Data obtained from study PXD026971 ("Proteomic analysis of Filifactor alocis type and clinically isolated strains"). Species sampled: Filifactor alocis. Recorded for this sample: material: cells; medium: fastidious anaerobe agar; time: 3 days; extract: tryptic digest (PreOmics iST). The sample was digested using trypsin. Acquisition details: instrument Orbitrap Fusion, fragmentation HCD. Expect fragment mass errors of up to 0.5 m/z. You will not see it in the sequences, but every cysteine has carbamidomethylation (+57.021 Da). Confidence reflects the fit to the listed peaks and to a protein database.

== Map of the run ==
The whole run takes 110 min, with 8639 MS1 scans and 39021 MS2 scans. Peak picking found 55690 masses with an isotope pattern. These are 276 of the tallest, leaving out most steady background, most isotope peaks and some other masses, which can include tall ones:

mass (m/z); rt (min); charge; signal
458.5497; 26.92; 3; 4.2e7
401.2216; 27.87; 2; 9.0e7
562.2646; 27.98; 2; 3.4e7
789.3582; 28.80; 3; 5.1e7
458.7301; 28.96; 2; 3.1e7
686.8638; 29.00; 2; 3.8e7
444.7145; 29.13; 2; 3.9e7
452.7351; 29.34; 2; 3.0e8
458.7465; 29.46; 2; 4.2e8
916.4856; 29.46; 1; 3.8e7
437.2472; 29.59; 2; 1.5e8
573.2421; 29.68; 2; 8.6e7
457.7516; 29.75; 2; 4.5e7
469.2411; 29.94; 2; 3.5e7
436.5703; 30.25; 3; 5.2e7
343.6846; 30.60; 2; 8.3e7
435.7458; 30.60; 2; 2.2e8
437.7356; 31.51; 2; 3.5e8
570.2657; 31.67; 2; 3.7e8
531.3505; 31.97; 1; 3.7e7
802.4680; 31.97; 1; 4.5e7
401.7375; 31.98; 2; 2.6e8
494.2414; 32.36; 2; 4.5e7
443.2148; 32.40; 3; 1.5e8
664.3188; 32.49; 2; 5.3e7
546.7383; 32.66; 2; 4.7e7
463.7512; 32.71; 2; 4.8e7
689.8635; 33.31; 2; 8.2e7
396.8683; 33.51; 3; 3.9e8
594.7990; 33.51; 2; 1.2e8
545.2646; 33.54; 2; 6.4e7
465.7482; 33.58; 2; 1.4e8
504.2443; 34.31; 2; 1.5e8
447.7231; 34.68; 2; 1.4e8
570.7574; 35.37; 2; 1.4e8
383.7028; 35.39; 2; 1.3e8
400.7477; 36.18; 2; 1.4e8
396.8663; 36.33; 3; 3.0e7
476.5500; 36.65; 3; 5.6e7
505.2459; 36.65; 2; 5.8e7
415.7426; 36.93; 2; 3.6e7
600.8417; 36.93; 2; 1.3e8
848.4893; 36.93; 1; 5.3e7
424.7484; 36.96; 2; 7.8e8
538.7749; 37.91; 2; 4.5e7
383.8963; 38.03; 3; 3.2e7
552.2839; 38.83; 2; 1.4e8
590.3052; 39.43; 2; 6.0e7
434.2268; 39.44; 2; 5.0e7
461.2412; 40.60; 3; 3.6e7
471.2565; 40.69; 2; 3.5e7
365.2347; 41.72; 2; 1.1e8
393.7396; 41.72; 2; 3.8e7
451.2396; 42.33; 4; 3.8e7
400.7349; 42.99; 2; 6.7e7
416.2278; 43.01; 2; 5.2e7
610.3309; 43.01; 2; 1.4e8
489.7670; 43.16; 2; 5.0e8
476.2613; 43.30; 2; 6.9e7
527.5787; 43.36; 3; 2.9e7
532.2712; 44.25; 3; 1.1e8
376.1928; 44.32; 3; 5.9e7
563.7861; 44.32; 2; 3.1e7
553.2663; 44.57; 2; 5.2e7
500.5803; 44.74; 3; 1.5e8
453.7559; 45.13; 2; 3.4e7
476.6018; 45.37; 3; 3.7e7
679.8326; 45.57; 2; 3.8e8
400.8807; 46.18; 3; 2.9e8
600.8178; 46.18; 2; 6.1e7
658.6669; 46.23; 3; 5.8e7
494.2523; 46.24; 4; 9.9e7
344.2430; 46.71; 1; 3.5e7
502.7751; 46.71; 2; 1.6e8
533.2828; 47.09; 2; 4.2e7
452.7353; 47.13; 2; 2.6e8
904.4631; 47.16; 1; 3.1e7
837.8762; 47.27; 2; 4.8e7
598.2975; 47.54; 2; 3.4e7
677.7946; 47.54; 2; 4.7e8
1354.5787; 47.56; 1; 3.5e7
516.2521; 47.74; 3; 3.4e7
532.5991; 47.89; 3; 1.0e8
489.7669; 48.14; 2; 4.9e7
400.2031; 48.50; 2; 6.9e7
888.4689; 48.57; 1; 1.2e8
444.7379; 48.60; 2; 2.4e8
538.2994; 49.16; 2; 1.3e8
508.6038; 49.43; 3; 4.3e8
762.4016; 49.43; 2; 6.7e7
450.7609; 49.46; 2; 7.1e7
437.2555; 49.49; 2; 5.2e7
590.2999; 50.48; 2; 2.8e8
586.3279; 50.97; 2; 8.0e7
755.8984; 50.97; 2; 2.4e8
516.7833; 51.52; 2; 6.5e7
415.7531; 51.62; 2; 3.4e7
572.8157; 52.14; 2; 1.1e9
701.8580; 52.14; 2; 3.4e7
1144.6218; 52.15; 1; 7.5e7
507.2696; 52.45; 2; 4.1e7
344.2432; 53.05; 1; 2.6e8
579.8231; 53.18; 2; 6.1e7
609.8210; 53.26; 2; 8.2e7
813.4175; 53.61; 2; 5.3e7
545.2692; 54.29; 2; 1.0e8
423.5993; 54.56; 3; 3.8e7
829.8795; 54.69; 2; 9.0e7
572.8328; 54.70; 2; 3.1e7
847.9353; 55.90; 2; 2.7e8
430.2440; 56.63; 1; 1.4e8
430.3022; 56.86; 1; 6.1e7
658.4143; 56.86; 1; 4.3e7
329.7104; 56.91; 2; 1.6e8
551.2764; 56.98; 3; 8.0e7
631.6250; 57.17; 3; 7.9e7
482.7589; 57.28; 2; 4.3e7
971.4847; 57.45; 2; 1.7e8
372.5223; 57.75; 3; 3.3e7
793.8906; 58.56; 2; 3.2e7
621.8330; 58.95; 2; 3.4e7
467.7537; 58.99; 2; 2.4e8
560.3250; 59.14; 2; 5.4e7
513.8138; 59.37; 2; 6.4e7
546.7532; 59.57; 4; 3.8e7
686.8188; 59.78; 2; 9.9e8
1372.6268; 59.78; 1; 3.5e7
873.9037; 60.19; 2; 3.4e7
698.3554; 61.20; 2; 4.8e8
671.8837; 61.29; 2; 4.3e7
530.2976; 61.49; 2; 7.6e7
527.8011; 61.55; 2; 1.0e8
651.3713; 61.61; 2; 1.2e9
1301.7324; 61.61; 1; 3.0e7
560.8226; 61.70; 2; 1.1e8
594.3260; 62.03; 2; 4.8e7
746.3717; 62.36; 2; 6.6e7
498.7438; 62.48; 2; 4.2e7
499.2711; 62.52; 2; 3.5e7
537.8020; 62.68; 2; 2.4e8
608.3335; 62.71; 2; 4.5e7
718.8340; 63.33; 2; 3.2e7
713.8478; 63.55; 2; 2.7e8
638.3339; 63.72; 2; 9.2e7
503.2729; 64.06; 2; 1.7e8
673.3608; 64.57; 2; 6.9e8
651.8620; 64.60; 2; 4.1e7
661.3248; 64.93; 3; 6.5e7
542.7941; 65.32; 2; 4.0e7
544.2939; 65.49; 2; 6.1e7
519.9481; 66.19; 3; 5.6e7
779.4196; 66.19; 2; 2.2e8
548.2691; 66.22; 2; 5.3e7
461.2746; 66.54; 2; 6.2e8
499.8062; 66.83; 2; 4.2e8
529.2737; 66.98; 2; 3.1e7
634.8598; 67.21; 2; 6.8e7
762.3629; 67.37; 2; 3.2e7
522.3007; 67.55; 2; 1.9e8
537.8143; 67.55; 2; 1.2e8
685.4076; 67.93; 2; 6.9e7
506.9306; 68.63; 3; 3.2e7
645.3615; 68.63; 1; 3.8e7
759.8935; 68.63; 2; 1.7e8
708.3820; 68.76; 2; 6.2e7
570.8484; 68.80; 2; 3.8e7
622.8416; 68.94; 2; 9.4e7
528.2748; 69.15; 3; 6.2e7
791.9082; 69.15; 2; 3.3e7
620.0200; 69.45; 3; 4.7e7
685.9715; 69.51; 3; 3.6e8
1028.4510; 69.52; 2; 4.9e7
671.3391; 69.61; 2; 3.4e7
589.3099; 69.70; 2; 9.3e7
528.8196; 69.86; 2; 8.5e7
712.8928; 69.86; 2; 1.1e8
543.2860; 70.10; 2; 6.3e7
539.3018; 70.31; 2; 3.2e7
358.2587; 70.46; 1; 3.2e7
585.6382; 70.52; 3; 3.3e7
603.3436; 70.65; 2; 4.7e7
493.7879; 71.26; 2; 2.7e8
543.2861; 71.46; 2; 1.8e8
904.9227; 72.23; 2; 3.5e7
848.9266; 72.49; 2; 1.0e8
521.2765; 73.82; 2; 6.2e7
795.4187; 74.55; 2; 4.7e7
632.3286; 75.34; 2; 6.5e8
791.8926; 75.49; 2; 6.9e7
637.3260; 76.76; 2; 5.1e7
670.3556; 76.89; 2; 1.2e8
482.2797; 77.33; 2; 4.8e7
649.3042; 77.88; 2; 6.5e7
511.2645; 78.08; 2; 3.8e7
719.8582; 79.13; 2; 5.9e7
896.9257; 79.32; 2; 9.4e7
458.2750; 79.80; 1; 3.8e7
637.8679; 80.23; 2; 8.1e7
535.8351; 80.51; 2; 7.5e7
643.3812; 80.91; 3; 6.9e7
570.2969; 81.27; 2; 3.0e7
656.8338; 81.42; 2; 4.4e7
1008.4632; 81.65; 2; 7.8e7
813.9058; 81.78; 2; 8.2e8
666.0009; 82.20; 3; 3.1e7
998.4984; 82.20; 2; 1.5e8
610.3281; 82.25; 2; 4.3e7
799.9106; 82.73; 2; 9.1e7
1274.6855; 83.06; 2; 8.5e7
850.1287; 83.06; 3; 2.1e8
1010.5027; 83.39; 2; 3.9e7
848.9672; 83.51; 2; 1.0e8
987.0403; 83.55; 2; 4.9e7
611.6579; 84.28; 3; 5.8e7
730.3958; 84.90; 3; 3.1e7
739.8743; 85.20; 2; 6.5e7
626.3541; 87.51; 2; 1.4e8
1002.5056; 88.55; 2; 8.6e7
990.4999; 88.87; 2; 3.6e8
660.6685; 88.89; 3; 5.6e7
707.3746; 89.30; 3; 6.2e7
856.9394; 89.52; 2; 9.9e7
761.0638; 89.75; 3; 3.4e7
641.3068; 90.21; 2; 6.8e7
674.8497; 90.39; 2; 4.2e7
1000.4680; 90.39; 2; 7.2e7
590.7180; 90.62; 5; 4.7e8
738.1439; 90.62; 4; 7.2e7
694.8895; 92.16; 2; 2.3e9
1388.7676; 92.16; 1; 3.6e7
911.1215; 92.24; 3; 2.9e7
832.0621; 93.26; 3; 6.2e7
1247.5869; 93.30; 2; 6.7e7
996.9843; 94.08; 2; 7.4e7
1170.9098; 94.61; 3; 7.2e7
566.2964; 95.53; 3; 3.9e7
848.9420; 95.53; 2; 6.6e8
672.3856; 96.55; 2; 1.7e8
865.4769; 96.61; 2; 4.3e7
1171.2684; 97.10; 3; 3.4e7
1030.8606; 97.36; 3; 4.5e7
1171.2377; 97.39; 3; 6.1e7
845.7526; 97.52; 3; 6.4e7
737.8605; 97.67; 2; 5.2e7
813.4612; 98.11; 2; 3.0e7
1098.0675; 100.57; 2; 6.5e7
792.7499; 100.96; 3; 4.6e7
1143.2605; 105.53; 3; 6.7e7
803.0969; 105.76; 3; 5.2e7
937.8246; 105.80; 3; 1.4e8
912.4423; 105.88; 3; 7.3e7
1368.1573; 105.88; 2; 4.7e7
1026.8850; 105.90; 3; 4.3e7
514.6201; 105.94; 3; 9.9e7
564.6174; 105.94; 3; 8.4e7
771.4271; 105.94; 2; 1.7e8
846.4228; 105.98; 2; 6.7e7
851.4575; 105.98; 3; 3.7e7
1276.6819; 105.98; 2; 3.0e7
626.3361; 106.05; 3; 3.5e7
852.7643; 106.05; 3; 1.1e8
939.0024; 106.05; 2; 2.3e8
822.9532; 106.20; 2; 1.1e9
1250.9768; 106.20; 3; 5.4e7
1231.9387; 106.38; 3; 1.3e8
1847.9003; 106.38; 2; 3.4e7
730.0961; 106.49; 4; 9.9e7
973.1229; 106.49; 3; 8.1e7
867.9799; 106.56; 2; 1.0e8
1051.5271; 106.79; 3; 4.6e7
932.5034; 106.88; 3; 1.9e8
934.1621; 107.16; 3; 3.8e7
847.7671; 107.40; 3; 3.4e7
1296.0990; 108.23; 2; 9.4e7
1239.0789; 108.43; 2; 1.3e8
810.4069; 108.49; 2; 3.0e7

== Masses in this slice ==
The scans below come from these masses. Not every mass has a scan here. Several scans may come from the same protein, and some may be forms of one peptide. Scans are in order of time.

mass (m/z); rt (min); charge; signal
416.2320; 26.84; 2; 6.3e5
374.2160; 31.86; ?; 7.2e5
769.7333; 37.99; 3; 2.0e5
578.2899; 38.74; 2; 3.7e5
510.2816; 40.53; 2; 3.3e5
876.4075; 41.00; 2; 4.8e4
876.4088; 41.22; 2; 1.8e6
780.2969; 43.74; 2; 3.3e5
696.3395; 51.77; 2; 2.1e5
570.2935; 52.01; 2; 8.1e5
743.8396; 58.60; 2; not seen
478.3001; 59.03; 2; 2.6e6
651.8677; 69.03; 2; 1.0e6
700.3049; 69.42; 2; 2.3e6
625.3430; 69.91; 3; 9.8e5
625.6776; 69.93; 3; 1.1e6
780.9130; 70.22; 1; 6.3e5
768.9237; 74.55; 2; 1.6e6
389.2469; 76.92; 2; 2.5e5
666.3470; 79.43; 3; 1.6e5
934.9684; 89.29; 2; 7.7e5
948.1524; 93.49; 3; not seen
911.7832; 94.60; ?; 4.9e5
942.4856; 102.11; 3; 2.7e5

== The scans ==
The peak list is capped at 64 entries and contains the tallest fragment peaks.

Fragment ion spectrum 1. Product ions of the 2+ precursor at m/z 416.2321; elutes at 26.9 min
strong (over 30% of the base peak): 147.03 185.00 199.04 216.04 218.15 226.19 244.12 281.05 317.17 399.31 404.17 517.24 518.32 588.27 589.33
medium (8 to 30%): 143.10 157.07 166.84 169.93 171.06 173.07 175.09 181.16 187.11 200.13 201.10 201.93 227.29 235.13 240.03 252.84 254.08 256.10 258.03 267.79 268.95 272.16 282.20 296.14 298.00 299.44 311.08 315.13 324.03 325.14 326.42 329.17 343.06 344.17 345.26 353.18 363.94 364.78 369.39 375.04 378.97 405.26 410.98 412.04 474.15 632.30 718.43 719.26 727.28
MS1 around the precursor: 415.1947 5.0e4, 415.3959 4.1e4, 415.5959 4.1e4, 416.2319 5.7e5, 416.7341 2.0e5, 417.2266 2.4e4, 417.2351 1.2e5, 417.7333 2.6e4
Peptide call: NEALSVAK
Match confidence: confident, 99%
Protein: non-specific serine/threonine protein kinase (HMPREF0389_00441, D6GS84)
Explained peaks: 147.03 is y1 | 218.15 is y2 | 317.17 is y3 | 404.17 is y4 | 517.24 is y5 | 588.27 is y6 | 244.12 is b2 | 315.13 is b3 | 201.10 is y2-NH3 | 298.00 is b3-NH3 | 216.04 is a2 | 405.26 is y4 M+1 | 518.32 is y5 M+1 | 589.33 is y6 M+1

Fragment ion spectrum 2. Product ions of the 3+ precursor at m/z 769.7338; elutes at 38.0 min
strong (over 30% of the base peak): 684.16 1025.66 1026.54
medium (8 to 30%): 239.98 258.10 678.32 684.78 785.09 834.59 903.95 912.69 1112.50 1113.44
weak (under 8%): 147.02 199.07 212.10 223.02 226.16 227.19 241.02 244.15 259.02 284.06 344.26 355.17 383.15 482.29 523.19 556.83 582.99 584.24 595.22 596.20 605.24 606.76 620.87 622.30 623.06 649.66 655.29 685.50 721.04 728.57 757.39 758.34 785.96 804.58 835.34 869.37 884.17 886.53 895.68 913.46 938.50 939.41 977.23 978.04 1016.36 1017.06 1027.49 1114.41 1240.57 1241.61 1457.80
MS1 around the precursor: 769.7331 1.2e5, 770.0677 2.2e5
Peptide call: EQPEGVVLSQKPEEGEQAKPK
Match confidence: confident, 99%
Protein: non-specific serine/threonine protein kinase (HMPREF0389_00441, D6GS84)
Explained peaks: 147.02 is y1 | 244.15 is y2 | 1112.50 is y10 | 1240.57 is y11 | 620.87 is y11++ | 684.78 is y12++ | 728.57 is y13++ | 785.09 is y14++ | 834.59 is y15++ | 884.17 is y16++ | 912.69 is y17++ | 977.23 is y18++ | 1025.66 is y19++ | 684.16 is y19+++ | 258.10 is b2 | 355.17 is b3 | 804.58 is b15++ | 227.19 is y2-NH3 | 678.32 is y19-H2O+++ | 239.98 is b2-H2O | 523.19 is b5-H2O | 622.30 is b6-H2O | 903.95 is y17-NH3++ or y17-H2O++ | 1113.44 is y10 M+1 | 1241.61 is y11 M+1

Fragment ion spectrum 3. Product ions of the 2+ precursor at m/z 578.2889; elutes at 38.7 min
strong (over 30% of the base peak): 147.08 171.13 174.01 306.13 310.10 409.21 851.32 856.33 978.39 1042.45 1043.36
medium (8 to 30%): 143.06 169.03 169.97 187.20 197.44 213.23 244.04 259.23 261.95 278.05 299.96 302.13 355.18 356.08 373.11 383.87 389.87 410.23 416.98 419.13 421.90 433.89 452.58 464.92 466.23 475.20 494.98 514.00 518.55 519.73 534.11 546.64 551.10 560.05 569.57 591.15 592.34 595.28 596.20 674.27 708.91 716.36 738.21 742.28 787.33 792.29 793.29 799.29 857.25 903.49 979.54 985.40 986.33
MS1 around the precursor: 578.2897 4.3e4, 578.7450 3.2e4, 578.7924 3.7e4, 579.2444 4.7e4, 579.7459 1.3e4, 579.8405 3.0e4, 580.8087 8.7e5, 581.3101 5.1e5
Peptide call: IGEGGM(+15.99)SVVYK
Match confidence: confident, 99%
Protein: non-specific serine/threonine protein kinase (HMPREF0389_00441, D6GS84)
Explained peaks: 147.08 is y1 | 310.10 is y2 | 409.21 is y3 | 595.28 is y5 | 742.28 is y6 | 799.29 is y7 | 856.33 is y8 | 985.40 is y9 | 1042.45 is y10 | 171.13 is b2 | 299.96 is b3 | 143.06 is a2 | 410.23 is y3 M+1 | 596.20 is y5 M+1 | 857.25 is y8 M+1 | 986.33 is y9 M+1 | 1043.36 is y10 M+1

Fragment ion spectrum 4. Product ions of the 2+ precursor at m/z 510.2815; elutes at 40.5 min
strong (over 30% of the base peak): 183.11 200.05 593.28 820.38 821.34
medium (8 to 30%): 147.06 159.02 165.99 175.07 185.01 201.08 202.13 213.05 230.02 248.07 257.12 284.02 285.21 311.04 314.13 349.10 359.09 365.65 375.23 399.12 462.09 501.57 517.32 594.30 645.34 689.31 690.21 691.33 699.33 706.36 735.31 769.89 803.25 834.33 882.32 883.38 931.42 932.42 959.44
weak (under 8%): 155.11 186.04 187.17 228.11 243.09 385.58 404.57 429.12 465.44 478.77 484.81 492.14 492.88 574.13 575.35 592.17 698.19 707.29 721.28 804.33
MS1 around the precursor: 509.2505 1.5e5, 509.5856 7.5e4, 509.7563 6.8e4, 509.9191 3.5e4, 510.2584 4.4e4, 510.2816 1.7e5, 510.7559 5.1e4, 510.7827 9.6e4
Peptide call: AQNIMLTTK
Match confidence: confident, 99%
Protein: non-specific serine/threonine protein kinase (HMPREF0389_00441, D6GS84)
Explained peaks: 147.06 is y1 | 248.07 is y2 | 349.10 is y3 | 462.09 is y4 | 593.28 is y5 | 706.36 is y6 | 820.38 is y7 | 200.05 is b2 | 314.13 is b3 | 575.35 is y5-H2O | 689.31 is y6-NH3 | 931.42 is y8-NH3 | 183.11 is b2-NH3 | 594.30 is y5 M+1 | 707.29 is y6 M+1 | 821.34 is y7 M+1 | 932.42 is y8-NH3 M+1

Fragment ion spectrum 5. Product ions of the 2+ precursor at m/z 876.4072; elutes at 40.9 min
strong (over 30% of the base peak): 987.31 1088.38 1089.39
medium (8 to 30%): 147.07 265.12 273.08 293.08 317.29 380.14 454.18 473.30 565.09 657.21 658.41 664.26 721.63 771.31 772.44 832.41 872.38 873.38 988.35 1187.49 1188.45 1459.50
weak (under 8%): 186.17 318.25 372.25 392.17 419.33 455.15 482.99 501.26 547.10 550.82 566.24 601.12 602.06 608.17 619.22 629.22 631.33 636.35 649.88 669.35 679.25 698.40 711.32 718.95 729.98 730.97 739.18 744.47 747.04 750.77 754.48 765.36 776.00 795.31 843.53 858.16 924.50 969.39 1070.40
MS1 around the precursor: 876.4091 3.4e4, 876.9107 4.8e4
Peptide call: YESGQVTDTNPNEGIK
Match confidence: confident, 99%
Protein: non-specific serine/threonine protein kinase (HMPREF0389_00441, D6GS84)
Explained peaks: 147.07 is y1 | 317.29 is y3 | 657.21 is y6 | 771.31 is y7 | 872.38 is y8 | 987.31 is y9 | 1088.38 is y10 | 1187.49 is y11 | 1459.50 is y14 | 293.08 is b2 | 380.14 is b3 | 565.09 is b5 | 664.26 is b6 | 765.36 is b7 | 969.39 is y9-H2O | 1070.40 is y10-H2O | 547.10 is b5-H2O | 265.12 is a2 | 636.35 is a6 | 566.24 is b5 M+1 | 772.44 is y7 M+1 | 873.38 is y8 M+1 | 988.35 is y9 M+1 | 1089.39 is y10 M+1 | 1188.45 is y11 M+1

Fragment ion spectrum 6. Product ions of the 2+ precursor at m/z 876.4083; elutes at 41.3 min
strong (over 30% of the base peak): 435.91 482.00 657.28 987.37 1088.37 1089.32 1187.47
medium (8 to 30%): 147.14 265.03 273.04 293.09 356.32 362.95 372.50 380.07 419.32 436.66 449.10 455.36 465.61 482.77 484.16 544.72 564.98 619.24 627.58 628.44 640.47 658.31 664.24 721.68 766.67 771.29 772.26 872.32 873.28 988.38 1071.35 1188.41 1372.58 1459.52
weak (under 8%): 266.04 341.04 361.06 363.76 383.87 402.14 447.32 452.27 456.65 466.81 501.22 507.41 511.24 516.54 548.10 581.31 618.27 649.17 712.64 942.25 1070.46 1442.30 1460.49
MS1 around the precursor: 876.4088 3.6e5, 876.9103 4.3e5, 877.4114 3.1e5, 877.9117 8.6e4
Same precursor as scan 5 and at about the same time. The peaks in common include that scan's y1, y6, y7, y8, y9, y10, y11 and y14.
Peptide call: YESGQVTDTNPNEGIK
Match confidence: confident, 99%
Protein: non-specific serine/threonine protein kinase (HMPREF0389_00441, D6GS84)
Explained peaks: 147.14 is y1 | 657.28 is y6 | 771.29 is y7 | 872.32 is y8 | 436.66 is y8++ | 987.37 is y9 | 1088.37 is y10 | 544.72 is y10++ | 1187.47 is y11 | 1372.58 is y13 | 1459.52 is y14 | 293.09 is b2 | 380.07 is b3 | 564.98 is b5 | 664.24 is b6 | 1070.46 is y10-H2O | 1071.35 is y10-NH3 | 548.10 is b5-NH3 | 265.03 is a2 | 658.31 is y6 M+1 | 873.28 is y8 M+1 | 988.38 is y9 M+1 | 1089.32 is y10 M+1 | 1188.41 is y11 M+1 | 1460.49 is y14 M+1

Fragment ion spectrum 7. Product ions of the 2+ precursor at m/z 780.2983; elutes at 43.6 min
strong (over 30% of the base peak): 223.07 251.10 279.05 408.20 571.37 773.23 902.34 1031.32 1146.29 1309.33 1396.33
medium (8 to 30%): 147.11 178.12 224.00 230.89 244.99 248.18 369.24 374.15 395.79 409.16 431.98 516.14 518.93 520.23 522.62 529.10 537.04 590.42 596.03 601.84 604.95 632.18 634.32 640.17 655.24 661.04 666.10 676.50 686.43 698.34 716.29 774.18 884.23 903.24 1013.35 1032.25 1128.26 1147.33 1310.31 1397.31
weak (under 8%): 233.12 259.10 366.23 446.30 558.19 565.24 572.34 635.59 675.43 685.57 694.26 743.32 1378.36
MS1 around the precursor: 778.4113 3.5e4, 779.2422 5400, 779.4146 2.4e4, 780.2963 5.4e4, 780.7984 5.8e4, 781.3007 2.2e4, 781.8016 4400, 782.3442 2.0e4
Peptide call: YSYDEESDYCTK
Match confidence: confident, 99%
Protein: non-specific serine/threonine protein kinase (HMPREF0389_00441, D6GS84)
Explained peaks: 147.11 is y1 | 248.18 is y2 | 408.20 is y3 | 571.37 is y4 | 686.43 is y5 | 773.23 is y6 | 902.34 is y7 | 1031.32 is y8 | 516.14 is y8++ | 1146.29 is y9 | 1309.33 is y10 | 655.24 is y10++ | 1396.33 is y11 | 251.10 is b2 | 529.10 is b4 | 884.23 is y7-H2O | 1013.35 is y8-H2O | 1378.36 is y11-H2O | 233.12 is b2-H2O | 640.17 is b5-H2O | 223.07 is a2 | 409.16 is y3 M+1 | 572.34 is y4 M+1 | 774.18 is y6 M+1 | 903.24 is y7 M+1 | 1032.25 is y8 M+1 | 1147.33 is y9 M+1 | 1310.31 is y10 M+1 | 1397.31 is y11 M+1

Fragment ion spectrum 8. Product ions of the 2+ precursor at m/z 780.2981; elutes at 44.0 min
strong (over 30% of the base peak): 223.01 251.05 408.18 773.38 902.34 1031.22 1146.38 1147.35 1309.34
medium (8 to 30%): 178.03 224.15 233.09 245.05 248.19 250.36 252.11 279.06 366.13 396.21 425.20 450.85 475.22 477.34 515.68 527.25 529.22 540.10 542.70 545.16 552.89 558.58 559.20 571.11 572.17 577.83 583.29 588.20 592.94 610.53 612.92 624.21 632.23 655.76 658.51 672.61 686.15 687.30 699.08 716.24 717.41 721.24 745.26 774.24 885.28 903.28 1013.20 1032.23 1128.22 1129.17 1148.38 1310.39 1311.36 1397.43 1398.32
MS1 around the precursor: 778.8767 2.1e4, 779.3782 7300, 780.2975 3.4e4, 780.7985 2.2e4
Same precursor as scan 7 and at about the same time. The peaks in common include that scan's y3, y4, y5, y6, y7, y8, y9 and y10.
Peptide call: YSYDEESDYCTK
Match confidence: confident, 99%
Protein: non-specific serine/threonine protein kinase (HMPREF0389_00441, D6GS84)
Explained peaks: 248.19 is y2 | 408.18 is y3 | 571.11 is y4 | 686.15 is y5 | 773.38 is y6 | 902.34 is y7 | 1031.22 is y8 | 1146.38 is y9 | 1309.34 is y10 | 251.05 is b2 | 529.22 is b4 | 885.28 is y7-NH3 | 233.09 is b2-H2O | 396.21 is b3-H2O | 223.01 is a2 | 774.24 is y6 M+1 | 903.28 is y7 M+1 | 1032.23 is y8 M+1 | 1310.39 is y10 M+1

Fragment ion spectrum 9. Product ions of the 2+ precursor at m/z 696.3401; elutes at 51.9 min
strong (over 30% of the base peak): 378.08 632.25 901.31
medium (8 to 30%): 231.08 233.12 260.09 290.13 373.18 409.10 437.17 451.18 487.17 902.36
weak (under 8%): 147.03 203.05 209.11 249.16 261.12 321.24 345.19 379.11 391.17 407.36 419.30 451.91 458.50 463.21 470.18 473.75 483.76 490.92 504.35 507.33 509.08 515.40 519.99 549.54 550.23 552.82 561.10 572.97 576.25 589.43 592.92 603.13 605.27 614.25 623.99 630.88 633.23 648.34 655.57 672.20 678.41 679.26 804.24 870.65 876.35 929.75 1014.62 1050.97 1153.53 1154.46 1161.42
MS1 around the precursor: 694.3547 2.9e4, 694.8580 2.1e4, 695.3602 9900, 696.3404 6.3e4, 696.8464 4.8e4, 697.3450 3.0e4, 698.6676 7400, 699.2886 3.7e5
Peptide call: unassigned

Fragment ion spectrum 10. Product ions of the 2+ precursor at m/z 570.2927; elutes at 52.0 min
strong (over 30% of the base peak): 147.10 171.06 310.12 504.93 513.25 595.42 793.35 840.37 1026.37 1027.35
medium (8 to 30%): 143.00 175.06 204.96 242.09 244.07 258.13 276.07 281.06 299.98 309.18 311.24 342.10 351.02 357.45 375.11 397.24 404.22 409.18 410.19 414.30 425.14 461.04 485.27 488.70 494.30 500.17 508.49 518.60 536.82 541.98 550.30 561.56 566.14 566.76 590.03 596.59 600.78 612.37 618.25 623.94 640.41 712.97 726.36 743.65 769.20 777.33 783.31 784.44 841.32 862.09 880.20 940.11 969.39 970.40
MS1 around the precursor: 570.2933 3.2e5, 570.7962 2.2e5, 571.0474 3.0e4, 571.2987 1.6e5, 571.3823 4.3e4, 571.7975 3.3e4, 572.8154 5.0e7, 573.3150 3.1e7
Relative to scan 3, this peptide measures about 15.99 Da lighter. The peaks in common include scan 3's b2, b3, y1, y2, y3 and y5. Shifted by that mass: that scan's y6 to 726.36, y7 to 783.31, y8 to 840.37, y9 to 969.39, y10 to 1026.37.
Peptide call: IGEGGMSVVYK
Match confidence: confident, 99%
Protein: non-specific serine/threonine protein kinase (HMPREF0389_00441, D6GS84)
Explained peaks: 147.10 is y1 | 310.12 is y2 | 409.18 is y3 | 595.42 is y5 | 726.36 is y6 | 783.31 is y7 | 840.37 is y8 | 969.39 is y9 | 485.27 is y9++ | 1026.37 is y10 | 171.06 is b2 | 299.98 is b3 | 143.00 is a2 | 410.19 is y3 M+1 | 841.32 is y8 M+1 | 970.40 is y9 M+1

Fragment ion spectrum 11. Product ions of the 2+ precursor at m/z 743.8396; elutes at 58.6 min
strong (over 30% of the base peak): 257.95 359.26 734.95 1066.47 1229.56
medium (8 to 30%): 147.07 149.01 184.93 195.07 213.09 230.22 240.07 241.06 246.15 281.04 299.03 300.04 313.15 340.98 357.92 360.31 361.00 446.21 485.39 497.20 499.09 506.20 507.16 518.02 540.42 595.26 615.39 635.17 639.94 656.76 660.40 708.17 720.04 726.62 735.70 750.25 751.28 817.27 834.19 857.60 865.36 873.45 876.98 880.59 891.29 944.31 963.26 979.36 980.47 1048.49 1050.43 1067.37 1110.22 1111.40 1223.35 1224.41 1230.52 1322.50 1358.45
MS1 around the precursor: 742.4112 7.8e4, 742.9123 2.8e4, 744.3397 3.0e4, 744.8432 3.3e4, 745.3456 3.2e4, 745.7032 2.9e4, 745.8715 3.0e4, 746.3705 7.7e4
Peptide call: QEYSNDDEFLVK
Match confidence: confident, 99%
Protein: non-specific serine/threonine protein kinase (HMPREF0389_00441, D6GS84)
Explained peaks: 147.07 is y1 | 246.15 is y2 | 359.26 is y3 | 506.20 is y4 | 750.25 is y6 | 865.36 is y7 | 979.36 is y8 | 1066.47 is y9 | 1229.56 is y10 | 615.39 is y10++ | 1358.45 is y11 | 257.95 is b2 | 1048.49 is y9-H2O | 240.07 is b2-H2O | 834.19 is b7-H2O | 963.26 is b8-H2O | 1111.40 is b9-NH3 | 1223.35 is b10-H2O | 1322.50 is b11-H2O | 734.95 is precursor-H2O++ | 360.31 is y3 M+1 | 980.47 is y8 M+1 | 1067.37 is y9 M+1 | 1230.52 is y10 M+1

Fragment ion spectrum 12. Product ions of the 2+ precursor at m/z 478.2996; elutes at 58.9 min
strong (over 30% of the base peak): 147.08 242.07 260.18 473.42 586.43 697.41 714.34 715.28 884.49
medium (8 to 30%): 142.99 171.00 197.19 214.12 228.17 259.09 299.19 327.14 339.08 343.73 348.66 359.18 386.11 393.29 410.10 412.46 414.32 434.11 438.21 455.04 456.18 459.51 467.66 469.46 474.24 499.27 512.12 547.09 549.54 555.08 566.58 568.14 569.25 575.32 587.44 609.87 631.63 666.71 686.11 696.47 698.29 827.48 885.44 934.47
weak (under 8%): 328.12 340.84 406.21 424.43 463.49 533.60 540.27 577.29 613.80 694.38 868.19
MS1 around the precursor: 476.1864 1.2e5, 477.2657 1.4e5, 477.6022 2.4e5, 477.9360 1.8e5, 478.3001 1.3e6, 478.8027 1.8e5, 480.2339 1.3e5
Peptide call: AGLQLNVIK
Match confidence: confident, 99%
Protein: non-specific serine/threonine protein kinase (HMPREF0389_00441, D6GS84)
Explained peaks: 147.08 is y1 | 260.18 is y2 | 359.18 is y3 | 473.42 is y4 | 586.43 is y5 | 714.34 is y6 | 827.48 is y7 | 414.32 is y7++ | 884.49 is y8 | 242.07 is b3 | 696.47 is b7 | 214.12 is a3 | 469.46 is precursor-H2O++ | 474.24 is y4 M+1 | 587.44 is y5 M+1 | 715.28 is y6 M+1 | 885.44 is y8 M+1

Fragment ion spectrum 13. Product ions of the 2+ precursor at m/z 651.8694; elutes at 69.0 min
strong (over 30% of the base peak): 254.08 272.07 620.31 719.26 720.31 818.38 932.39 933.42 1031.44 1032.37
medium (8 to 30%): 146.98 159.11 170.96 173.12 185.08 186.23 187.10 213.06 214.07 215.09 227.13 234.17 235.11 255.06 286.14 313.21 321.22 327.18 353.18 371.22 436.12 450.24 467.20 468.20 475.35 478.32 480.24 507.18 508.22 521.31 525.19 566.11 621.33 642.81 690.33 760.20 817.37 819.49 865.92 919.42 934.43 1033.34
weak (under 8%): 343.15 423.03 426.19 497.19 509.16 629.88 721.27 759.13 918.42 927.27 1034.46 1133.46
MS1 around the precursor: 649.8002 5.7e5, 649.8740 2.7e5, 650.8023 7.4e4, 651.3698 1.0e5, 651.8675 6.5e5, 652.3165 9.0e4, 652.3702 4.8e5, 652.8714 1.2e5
Peptide call: GTIVNVVLADSSK
Match confidence: confident, 99%
Protein: non-specific serine/threonine protein kinase (HMPREF0389_00441, D6GS84)
Explained peaks: 146.98 is y1 | 234.17 is y2 | 321.22 is y3 | 436.12 is y4 | 507.18 is y5 | 620.31 is y6 | 719.26 is y7 | 818.38 is y8 | 932.39 is y9 | 1031.44 is y10 | 159.11 is b2 | 272.07 is b3 | 371.22 is b4 | 254.08 is b3-H2O | 353.18 is b4-H2O | 467.20 is b5-H2O | 468.20 is b5-NH3 | 343.15 is a4 | 642.81 is precursor-H2O++ | 508.22 is y5 M+1 | 621.33 is y6 M+1 | 720.31 is y7 M+1 | 819.49 is y8 M+1 | 933.42 is y9 M+1 | 1032.37 is y10 M+1

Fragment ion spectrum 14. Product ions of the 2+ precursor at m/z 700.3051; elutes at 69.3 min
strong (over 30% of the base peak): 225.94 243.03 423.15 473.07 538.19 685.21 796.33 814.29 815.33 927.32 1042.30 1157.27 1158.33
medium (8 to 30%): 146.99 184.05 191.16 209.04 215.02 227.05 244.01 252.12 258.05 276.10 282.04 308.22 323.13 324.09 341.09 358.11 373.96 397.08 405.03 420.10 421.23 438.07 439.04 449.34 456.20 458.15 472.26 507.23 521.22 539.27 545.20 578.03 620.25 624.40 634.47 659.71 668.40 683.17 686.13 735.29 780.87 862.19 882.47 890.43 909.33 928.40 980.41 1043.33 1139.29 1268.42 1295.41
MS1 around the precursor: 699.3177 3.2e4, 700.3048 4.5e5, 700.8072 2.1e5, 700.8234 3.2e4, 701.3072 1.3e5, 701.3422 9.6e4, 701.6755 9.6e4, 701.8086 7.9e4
Peptide call: NQDDIEFDFEK
Match confidence: confident, 99%
Protein: non-specific serine/threonine protein kinase (HMPREF0389_00441, D6GS84)
Explained peaks: 146.99 is y1 | 276.10 is y2 | 423.15 is y3 | 538.19 is y4 | 685.21 is y5 | 814.29 is y6 | 927.32 is y7 | 1042.30 is y8 | 1157.27 is y9 | 243.03 is b2 | 358.11 is b3 | 473.07 is b4 | 862.19 is b7 | 258.05 is y2-H2O | 909.33 is y7-H2O | 1268.42 is y10-NH3 | 225.94 is b2-NH3 | 341.09 is b3-NH3 | 215.02 is a2 | 539.27 is y4 M+1 | 686.13 is y5 M+1 | 815.33 is y6 M+1 | 928.40 is y7 M+1 | 1043.33 is y8 M+1 | 1158.33 is y9 M+1

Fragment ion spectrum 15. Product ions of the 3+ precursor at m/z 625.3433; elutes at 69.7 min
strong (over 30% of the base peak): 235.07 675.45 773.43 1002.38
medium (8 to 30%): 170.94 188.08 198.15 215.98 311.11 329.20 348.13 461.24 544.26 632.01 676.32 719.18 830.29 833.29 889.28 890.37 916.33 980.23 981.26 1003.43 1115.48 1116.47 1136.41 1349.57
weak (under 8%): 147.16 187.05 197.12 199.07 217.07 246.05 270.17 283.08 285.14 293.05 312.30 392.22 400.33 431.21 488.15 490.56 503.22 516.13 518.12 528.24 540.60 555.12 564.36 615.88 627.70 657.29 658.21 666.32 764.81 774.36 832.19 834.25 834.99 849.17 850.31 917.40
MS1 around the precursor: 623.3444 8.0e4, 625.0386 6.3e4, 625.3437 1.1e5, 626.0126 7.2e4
Peptide call: NTIPVPHIIGLSEQEAR
Match confidence: confident, 99%
Protein: non-specific serine/threonine protein kinase (HMPREF0389_00441, D6GS84)
Explained peaks: 246.05 is y2 | 503.22 is y4 | 719.18 is y6 | 832.19 is y7 | 889.28 is y8 | 1002.38 is y9 | 1115.48 is y10 | 1349.57 is y12 | 675.45 is y12++ | 773.43 is y14++ | 830.29 is y15++ | 215.98 is b2 | 329.20 is b3 | 666.32 is y12-H2O++ | 311.11 is b3-H2O | 188.08 is y3++ or a2 | 890.37 is y8 M+1 | 1003.43 is y9 M+1 | 1116.47 is y10 M+1

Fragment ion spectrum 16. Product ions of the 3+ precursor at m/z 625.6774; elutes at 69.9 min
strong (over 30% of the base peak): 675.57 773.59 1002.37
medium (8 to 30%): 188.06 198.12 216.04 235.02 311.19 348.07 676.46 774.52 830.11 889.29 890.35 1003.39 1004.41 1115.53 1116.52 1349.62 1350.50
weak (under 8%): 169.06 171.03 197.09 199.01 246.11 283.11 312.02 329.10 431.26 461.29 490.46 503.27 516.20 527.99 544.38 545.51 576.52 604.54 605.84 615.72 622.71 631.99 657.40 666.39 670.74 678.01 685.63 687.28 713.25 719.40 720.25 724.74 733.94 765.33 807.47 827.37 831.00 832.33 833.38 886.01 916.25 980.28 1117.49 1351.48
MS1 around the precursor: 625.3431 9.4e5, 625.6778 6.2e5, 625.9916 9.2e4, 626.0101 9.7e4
Peptide call: NTIPVPHIIGLSEQEAR via the M+1 peak
Match confidence: confident, 99%
Protein: non-specific serine/threonine protein kinase (HMPREF0389_00441, D6GS84)
Explained peaks: 246.11 is y2 | 503.27 is y4 | 832.33 is y7 | 889.29 is y8 | 1002.37 is y9 | 1115.53 is y10 | 1349.62 is y12 | 675.57 is y12++ | 724.74 is y13++ | 773.59 is y14++ | 830.11 is y15++ | 216.04 is b2 | 329.10 is b3 | 198.12 is b2-H2O | 188.06 is a2 or y3++ | 890.35 is y8 M+1 | 1003.39 is y9 M+1 | 1116.52 is y10 M+1 | 1350.50 is y12 M+1

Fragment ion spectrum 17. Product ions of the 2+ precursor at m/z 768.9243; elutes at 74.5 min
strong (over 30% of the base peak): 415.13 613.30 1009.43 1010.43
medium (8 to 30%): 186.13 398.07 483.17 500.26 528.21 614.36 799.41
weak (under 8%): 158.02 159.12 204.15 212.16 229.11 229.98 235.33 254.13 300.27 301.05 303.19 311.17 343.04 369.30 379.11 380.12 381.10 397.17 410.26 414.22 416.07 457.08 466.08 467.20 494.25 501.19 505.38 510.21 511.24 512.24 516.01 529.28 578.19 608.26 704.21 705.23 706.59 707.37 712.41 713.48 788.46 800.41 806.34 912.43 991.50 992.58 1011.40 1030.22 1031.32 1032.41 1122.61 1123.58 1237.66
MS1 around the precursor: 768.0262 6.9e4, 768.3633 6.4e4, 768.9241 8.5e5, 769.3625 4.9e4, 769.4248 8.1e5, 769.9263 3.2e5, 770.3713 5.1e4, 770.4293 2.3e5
Peptide call: NANDIPISVPNVVGK
Match confidence: confident, 99%
Protein: non-specific serine/threonine protein kinase (HMPREF0389_00441, D6GS84)
Explained peaks: 204.15 is y2 | 303.19 is y3 | 613.30 is y6 | 712.41 is y7 | 799.41 is y8 | 912.43 is y9 | 1009.43 is y10 | 505.38 is y10++ | 1122.61 is y11 | 1237.66 is y12 | 415.13 is b4 | 528.21 is b5 | 991.50 is y10-H2O | 992.58 is y10-NH3 | 397.17 is b4-H2O | 398.07 is b4-NH3 | 510.21 is b5-H2O | 511.24 is b5-NH3 | 608.26 is b6-NH3 | 158.02 is a2 | 500.26 is a5 | 186.13 is b2 or y2-H2O | 416.07 is b4 M+1 | 529.28 is b5 M+1 | 614.36 is y6 M+1 | 713.48 is y7 M+1 | 800.41 is y8 M+1 | 1010.43 is y10 M+1 | 1123.58 is y11 M+1

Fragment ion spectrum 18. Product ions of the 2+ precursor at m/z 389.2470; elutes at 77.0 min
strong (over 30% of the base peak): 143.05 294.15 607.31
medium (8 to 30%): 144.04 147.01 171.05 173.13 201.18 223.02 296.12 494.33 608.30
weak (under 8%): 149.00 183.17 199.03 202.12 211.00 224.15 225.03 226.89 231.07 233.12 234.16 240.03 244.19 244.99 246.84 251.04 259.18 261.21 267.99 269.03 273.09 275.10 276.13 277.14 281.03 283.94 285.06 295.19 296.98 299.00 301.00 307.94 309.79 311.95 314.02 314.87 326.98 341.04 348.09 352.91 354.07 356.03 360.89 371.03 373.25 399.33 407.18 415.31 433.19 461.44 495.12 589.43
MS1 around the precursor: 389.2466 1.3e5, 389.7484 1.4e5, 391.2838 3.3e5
Peptide call: GILSLFK
Match confidence: confident, 99%
Protein: non-specific serine/threonine protein kinase (HMPREF0389_00441, D6GS84)
Explained peaks: 147.01 is y1 | 294.15 is y2 | 407.18 is y3 | 494.33 is y4 | 607.31 is y5 | 171.05 is b2 | 276.13 is y2-H2O | 143.05 is a2 | 608.30 is y5 M+1

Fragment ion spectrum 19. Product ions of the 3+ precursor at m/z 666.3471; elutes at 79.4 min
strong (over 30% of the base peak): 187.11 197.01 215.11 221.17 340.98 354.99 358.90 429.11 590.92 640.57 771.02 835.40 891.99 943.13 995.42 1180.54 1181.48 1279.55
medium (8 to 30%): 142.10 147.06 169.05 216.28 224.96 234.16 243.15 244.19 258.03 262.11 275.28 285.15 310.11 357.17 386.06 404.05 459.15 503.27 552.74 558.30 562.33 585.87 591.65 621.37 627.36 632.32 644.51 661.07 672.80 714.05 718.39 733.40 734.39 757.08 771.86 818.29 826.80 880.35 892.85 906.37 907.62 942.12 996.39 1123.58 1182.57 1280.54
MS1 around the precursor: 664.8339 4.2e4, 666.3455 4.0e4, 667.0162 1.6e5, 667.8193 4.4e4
Peptide call: LTLENFVGQDFTEVEKK
Match confidence: confident, 99%
Protein: non-specific serine/threonine protein kinase (HMPREF0389_00441, D6GS84)
Explained peaks: 147.06 is y1 | 275.28 is y2 | 503.27 is y4 | 632.32 is y5 | 733.40 is y6 | 880.35 is y7 | 995.42 is y8 | 1123.58 is y9 | 562.33 is y9++ | 1180.54 is y10 | 590.92 is y10++ | 1279.55 is y11 | 640.57 is y11++ | 714.05 is y12++ | 771.02 is y13++ | 835.40 is y14++ | 891.99 is y15++ | 215.11 is b2 | 718.39 is b6 | 310.11 is b3-H2O | 187.11 is a2 | 996.39 is y8 M+1 | 1181.48 is y10 M+1 | 1280.54 is y11 M+1

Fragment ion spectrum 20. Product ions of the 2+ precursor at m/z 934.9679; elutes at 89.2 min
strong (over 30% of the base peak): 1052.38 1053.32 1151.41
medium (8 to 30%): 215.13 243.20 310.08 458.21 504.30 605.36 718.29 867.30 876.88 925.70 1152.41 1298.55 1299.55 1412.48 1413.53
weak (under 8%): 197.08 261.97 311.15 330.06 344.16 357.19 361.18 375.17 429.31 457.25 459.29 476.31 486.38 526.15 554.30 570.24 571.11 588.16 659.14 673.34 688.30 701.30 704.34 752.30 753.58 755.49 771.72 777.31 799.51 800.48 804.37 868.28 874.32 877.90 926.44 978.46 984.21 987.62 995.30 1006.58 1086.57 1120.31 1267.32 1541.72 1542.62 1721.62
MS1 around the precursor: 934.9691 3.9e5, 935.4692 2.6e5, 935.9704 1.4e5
Compared with scan 19, the neutral mass is about 128.10 Da lighter. Shared peaks include scan 19's b2 and b6. Moved by the same mass: scan 19's y4 to 375.17 (y3 here), y5 to 504.30 (y4 here), y6 to 605.36 (y5 here), y7 to 752.30 (y6 here), y8 to 867.30 (y7 here).
Peptide call: LTLENFVGQDFTEVEK
Match confidence: confident, 99%
Protein: non-specific serine/threonine protein kinase (HMPREF0389_00441, D6GS84)
Explained peaks: 375.17 is y3 | 504.30 is y4 | 605.36 is y5 | 752.30 is y6 | 867.30 is y7 | 995.30 is y8 | 1052.38 is y9 | 1151.41 is y10 | 1298.55 is y11 | 1412.48 is y12 | 1541.72 is y13 | 215.13 is b2 | 457.25 is b4 | 718.29 is b6 | 874.32 is b8 | 357.19 is y3-H2O | 588.16 is y5-NH3 | 978.46 is y8-NH3 | 197.08 is b2-H2O | 310.08 is b3-H2O | 554.30 is b5-NH3 | 701.30 is b6-NH3 | 799.51 is b7-H2O | 429.31 is a4 | 925.70 is precursor-H2O++ | 1053.32 is y9 M+1 | 1152.41 is y10 M+1 | 1299.55 is y11 M+1 | 1413.53 is y12 M+1 | 1542.62 is y13 M+1

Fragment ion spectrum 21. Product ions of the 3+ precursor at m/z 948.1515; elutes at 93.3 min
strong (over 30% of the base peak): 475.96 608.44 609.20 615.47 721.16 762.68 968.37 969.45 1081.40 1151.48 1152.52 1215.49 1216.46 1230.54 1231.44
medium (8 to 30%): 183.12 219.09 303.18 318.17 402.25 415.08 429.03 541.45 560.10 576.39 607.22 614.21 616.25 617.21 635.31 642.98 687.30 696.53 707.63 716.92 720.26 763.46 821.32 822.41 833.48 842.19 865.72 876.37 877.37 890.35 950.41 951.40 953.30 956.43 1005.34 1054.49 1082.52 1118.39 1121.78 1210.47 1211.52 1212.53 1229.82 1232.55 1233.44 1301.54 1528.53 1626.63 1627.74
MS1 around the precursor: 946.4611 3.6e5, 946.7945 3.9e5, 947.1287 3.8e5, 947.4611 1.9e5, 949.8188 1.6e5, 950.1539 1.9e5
Peptide call: HIQNNITFLESDDVPLELQDM(+15.99)ILK via the M+1 peak
Match confidence: probable, 95%
Protein: non-specific serine/threonine protein kinase (HMPREF0389_00441, D6GS84)
Explained peaks: 635.31 is y5 | 318.17 is y5++ | 876.37 is y7 | 1005.34 is y8 | 1215.49 is y10 | 608.44 is y10++ | 607.22 is b5 | 720.26 is b6 | 821.32 is b7 | 968.37 is b8 | 1081.40 is b9 | 541.45 is b9++ | 1210.47 is b10 | 1626.63 is b14 | 950.41 is b8-H2O | 951.40 is b8-NH3 | 1118.39 is y9 or y19++ | 822.41 is b7 M+1 | 877.37 is y7 M+1 | 1082.52 is b9 M+1 | 1211.52 is b10 M+1 | 1216.46 is y10 M+1 | 1627.74 is b14 M+1

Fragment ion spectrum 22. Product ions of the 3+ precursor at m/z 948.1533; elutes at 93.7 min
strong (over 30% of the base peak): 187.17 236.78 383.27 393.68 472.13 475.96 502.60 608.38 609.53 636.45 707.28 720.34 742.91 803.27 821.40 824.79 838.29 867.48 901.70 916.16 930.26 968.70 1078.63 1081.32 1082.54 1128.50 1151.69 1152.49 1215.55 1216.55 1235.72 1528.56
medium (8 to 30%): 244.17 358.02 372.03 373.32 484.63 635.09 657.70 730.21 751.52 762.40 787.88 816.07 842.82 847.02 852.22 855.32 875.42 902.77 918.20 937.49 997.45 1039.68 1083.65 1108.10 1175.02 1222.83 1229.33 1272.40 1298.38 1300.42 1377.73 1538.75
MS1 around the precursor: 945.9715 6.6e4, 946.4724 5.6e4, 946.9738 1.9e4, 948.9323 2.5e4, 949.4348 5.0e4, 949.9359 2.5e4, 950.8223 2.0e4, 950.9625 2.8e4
Peptide call: HIQNNITFLESDDVPLELQDM(+15.99)ILK via the M+1 peak
Match confidence: confident, 98%
Protein: non-specific serine/threonine protein kinase (HMPREF0389_00441, D6GS84)
Explained peaks: 373.32 is y3 | 187.17 is y3++ | 635.09 is y5 | 1215.55 is y10 | 608.38 is y10++ | 657.70 is y11++ | 937.49 is y16++ | 1175.02 is y20++ | 720.34 is b6 | 821.40 is b7 | 968.70 is b8 | 484.63 is b8++ | 707.28 is b12++ | 1216.55 is y10 M+1

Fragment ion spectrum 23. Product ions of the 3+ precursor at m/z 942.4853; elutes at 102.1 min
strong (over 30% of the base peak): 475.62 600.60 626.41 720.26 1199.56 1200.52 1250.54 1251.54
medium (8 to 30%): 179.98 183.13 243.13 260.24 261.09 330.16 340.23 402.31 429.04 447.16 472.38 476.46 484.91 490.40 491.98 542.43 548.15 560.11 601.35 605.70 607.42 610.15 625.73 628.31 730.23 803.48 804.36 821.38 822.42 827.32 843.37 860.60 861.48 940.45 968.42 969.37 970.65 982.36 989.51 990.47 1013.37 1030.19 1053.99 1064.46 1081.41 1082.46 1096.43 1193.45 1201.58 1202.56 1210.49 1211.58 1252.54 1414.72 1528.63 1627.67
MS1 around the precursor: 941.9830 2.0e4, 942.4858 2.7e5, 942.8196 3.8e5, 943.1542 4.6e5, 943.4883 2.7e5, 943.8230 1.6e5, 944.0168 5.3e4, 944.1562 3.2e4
Peptide call: HIQNNITFLESDDVPLELQDMILK
Match confidence: probable, 90%
Protein: non-specific serine/threonine protein kinase (HMPREF0389_00441, D6GS84)
Explained peaks: 260.24 is y2 | 860.60 is y7 | 989.51 is y8 | 1199.56 is y10 | 600.60 is y10++ | 1528.63 is y13 | 1053.99 is y18++ | 607.42 is b5 | 720.26 is b6 | 821.38 is b7 | 968.42 is b8 | 484.91 is b8++ | 1081.41 is b9 | 1210.49 is b10 | 605.70 is b10++ | 243.13 is y2-NH3 | 601.35 is y5-H2O | 843.37 is y7-NH3 | 803.48 is b7-H2O | 804.36 is b7-NH3 | 1064.46 is b9-NH3 | 1193.45 is b10-NH3 | 940.45 is a8 | 822.42 is b7 M+1 | 861.48 is y7 M+1 | 990.47 is y8 M+1 | 1082.46 is b9 M+1 | 1200.52 is y10 M+1

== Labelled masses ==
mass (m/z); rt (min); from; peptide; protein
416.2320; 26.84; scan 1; NEALSVAK; non-specific serine/threonine protein kinase (D6GS84)
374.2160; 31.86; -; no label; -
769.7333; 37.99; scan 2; EQPEGVVLSQKPEEGEQAKPK; non-specific serine/threonine protein kinase (D6GS84)
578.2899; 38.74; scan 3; IGEGGM(+15.99)SVVYK; non-specific serine/threonine protein kinase (D6GS84)
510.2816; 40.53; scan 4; AQNIMLTTK; non-specific serine/threonine protein kinase (D6GS84)
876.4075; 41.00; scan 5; YESGQVTDTNPNEGIK; non-specific serine/threonine protein kinase (D6GS84)
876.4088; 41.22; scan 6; YESGQVTDTNPNEGIK; non-specific serine/threonine protein kinase (D6GS84)
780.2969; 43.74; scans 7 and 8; YSYDEESDYCTK; non-specific serine/threonine protein kinase (D6GS84)
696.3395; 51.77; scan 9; no label; -
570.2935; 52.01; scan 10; IGEGGMSVVYK; non-specific serine/threonine protein kinase (D6GS84)
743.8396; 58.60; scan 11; QEYSNDDEFLVK; non-specific serine/threonine protein kinase (D6GS84)
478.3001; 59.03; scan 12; AGLQLNVIK; non-specific serine/threonine protein kinase (D6GS84)
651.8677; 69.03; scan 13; GTIVNVVLADSSK; non-specific serine/threonine protein kinase (D6GS84)
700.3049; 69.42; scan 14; NQDDIEFDFEK; non-specific serine/threonine protein kinase (D6GS84)
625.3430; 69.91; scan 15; NTIPVPHIIGLSEQEAR; non-specific serine/threonine protein kinase (D6GS84)
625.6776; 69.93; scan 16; NTIPVPHIIGLSEQEAR via the M+1 peak; non-specific serine/threonine protein kinase (D6GS84)
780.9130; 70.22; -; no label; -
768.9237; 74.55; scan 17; NANDIPISVPNVVGK; non-specific serine/threonine protein kinase (D6GS84)
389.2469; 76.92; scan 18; GILSLFK; non-specific serine/threonine protein kinase (D6GS84)
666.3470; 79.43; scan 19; LTLENFVGQDFTEVEKK; non-specific serine/threonine protein kinase (D6GS84)
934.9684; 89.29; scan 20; LTLENFVGQDFTEVEK; non-specific serine/threonine protein kinase (D6GS84)
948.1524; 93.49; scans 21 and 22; HIQNNITFLESDDVPLELQDM(+15.99)ILK via the M+1 peak; non-specific serine/threonine protein kinase (D6GS84)
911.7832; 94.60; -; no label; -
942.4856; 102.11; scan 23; HIQNNITFLESDDVPLELQDMILK; non-specific serine/threonine protein kinase (D6GS84)

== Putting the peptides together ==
- Scans 1, 2, 3, 4, 5, 6, 7, 8, 10, 11, 12, 13, 14, 15, 16, 17, 18, 19, 20, 21, 22 and 23: 16 peptides of non-specific serine/threonine protein kinase (HMPREF0389_00441, D6GS84). These scans cover residues 19-29, 46-57, 60-67, 139-147, 224-247, 279-290, 308-318, 355-371, 377-385, 392-407, 411-423, 426-442, 487-501, 508-514 and 524-544 of its 632 residues.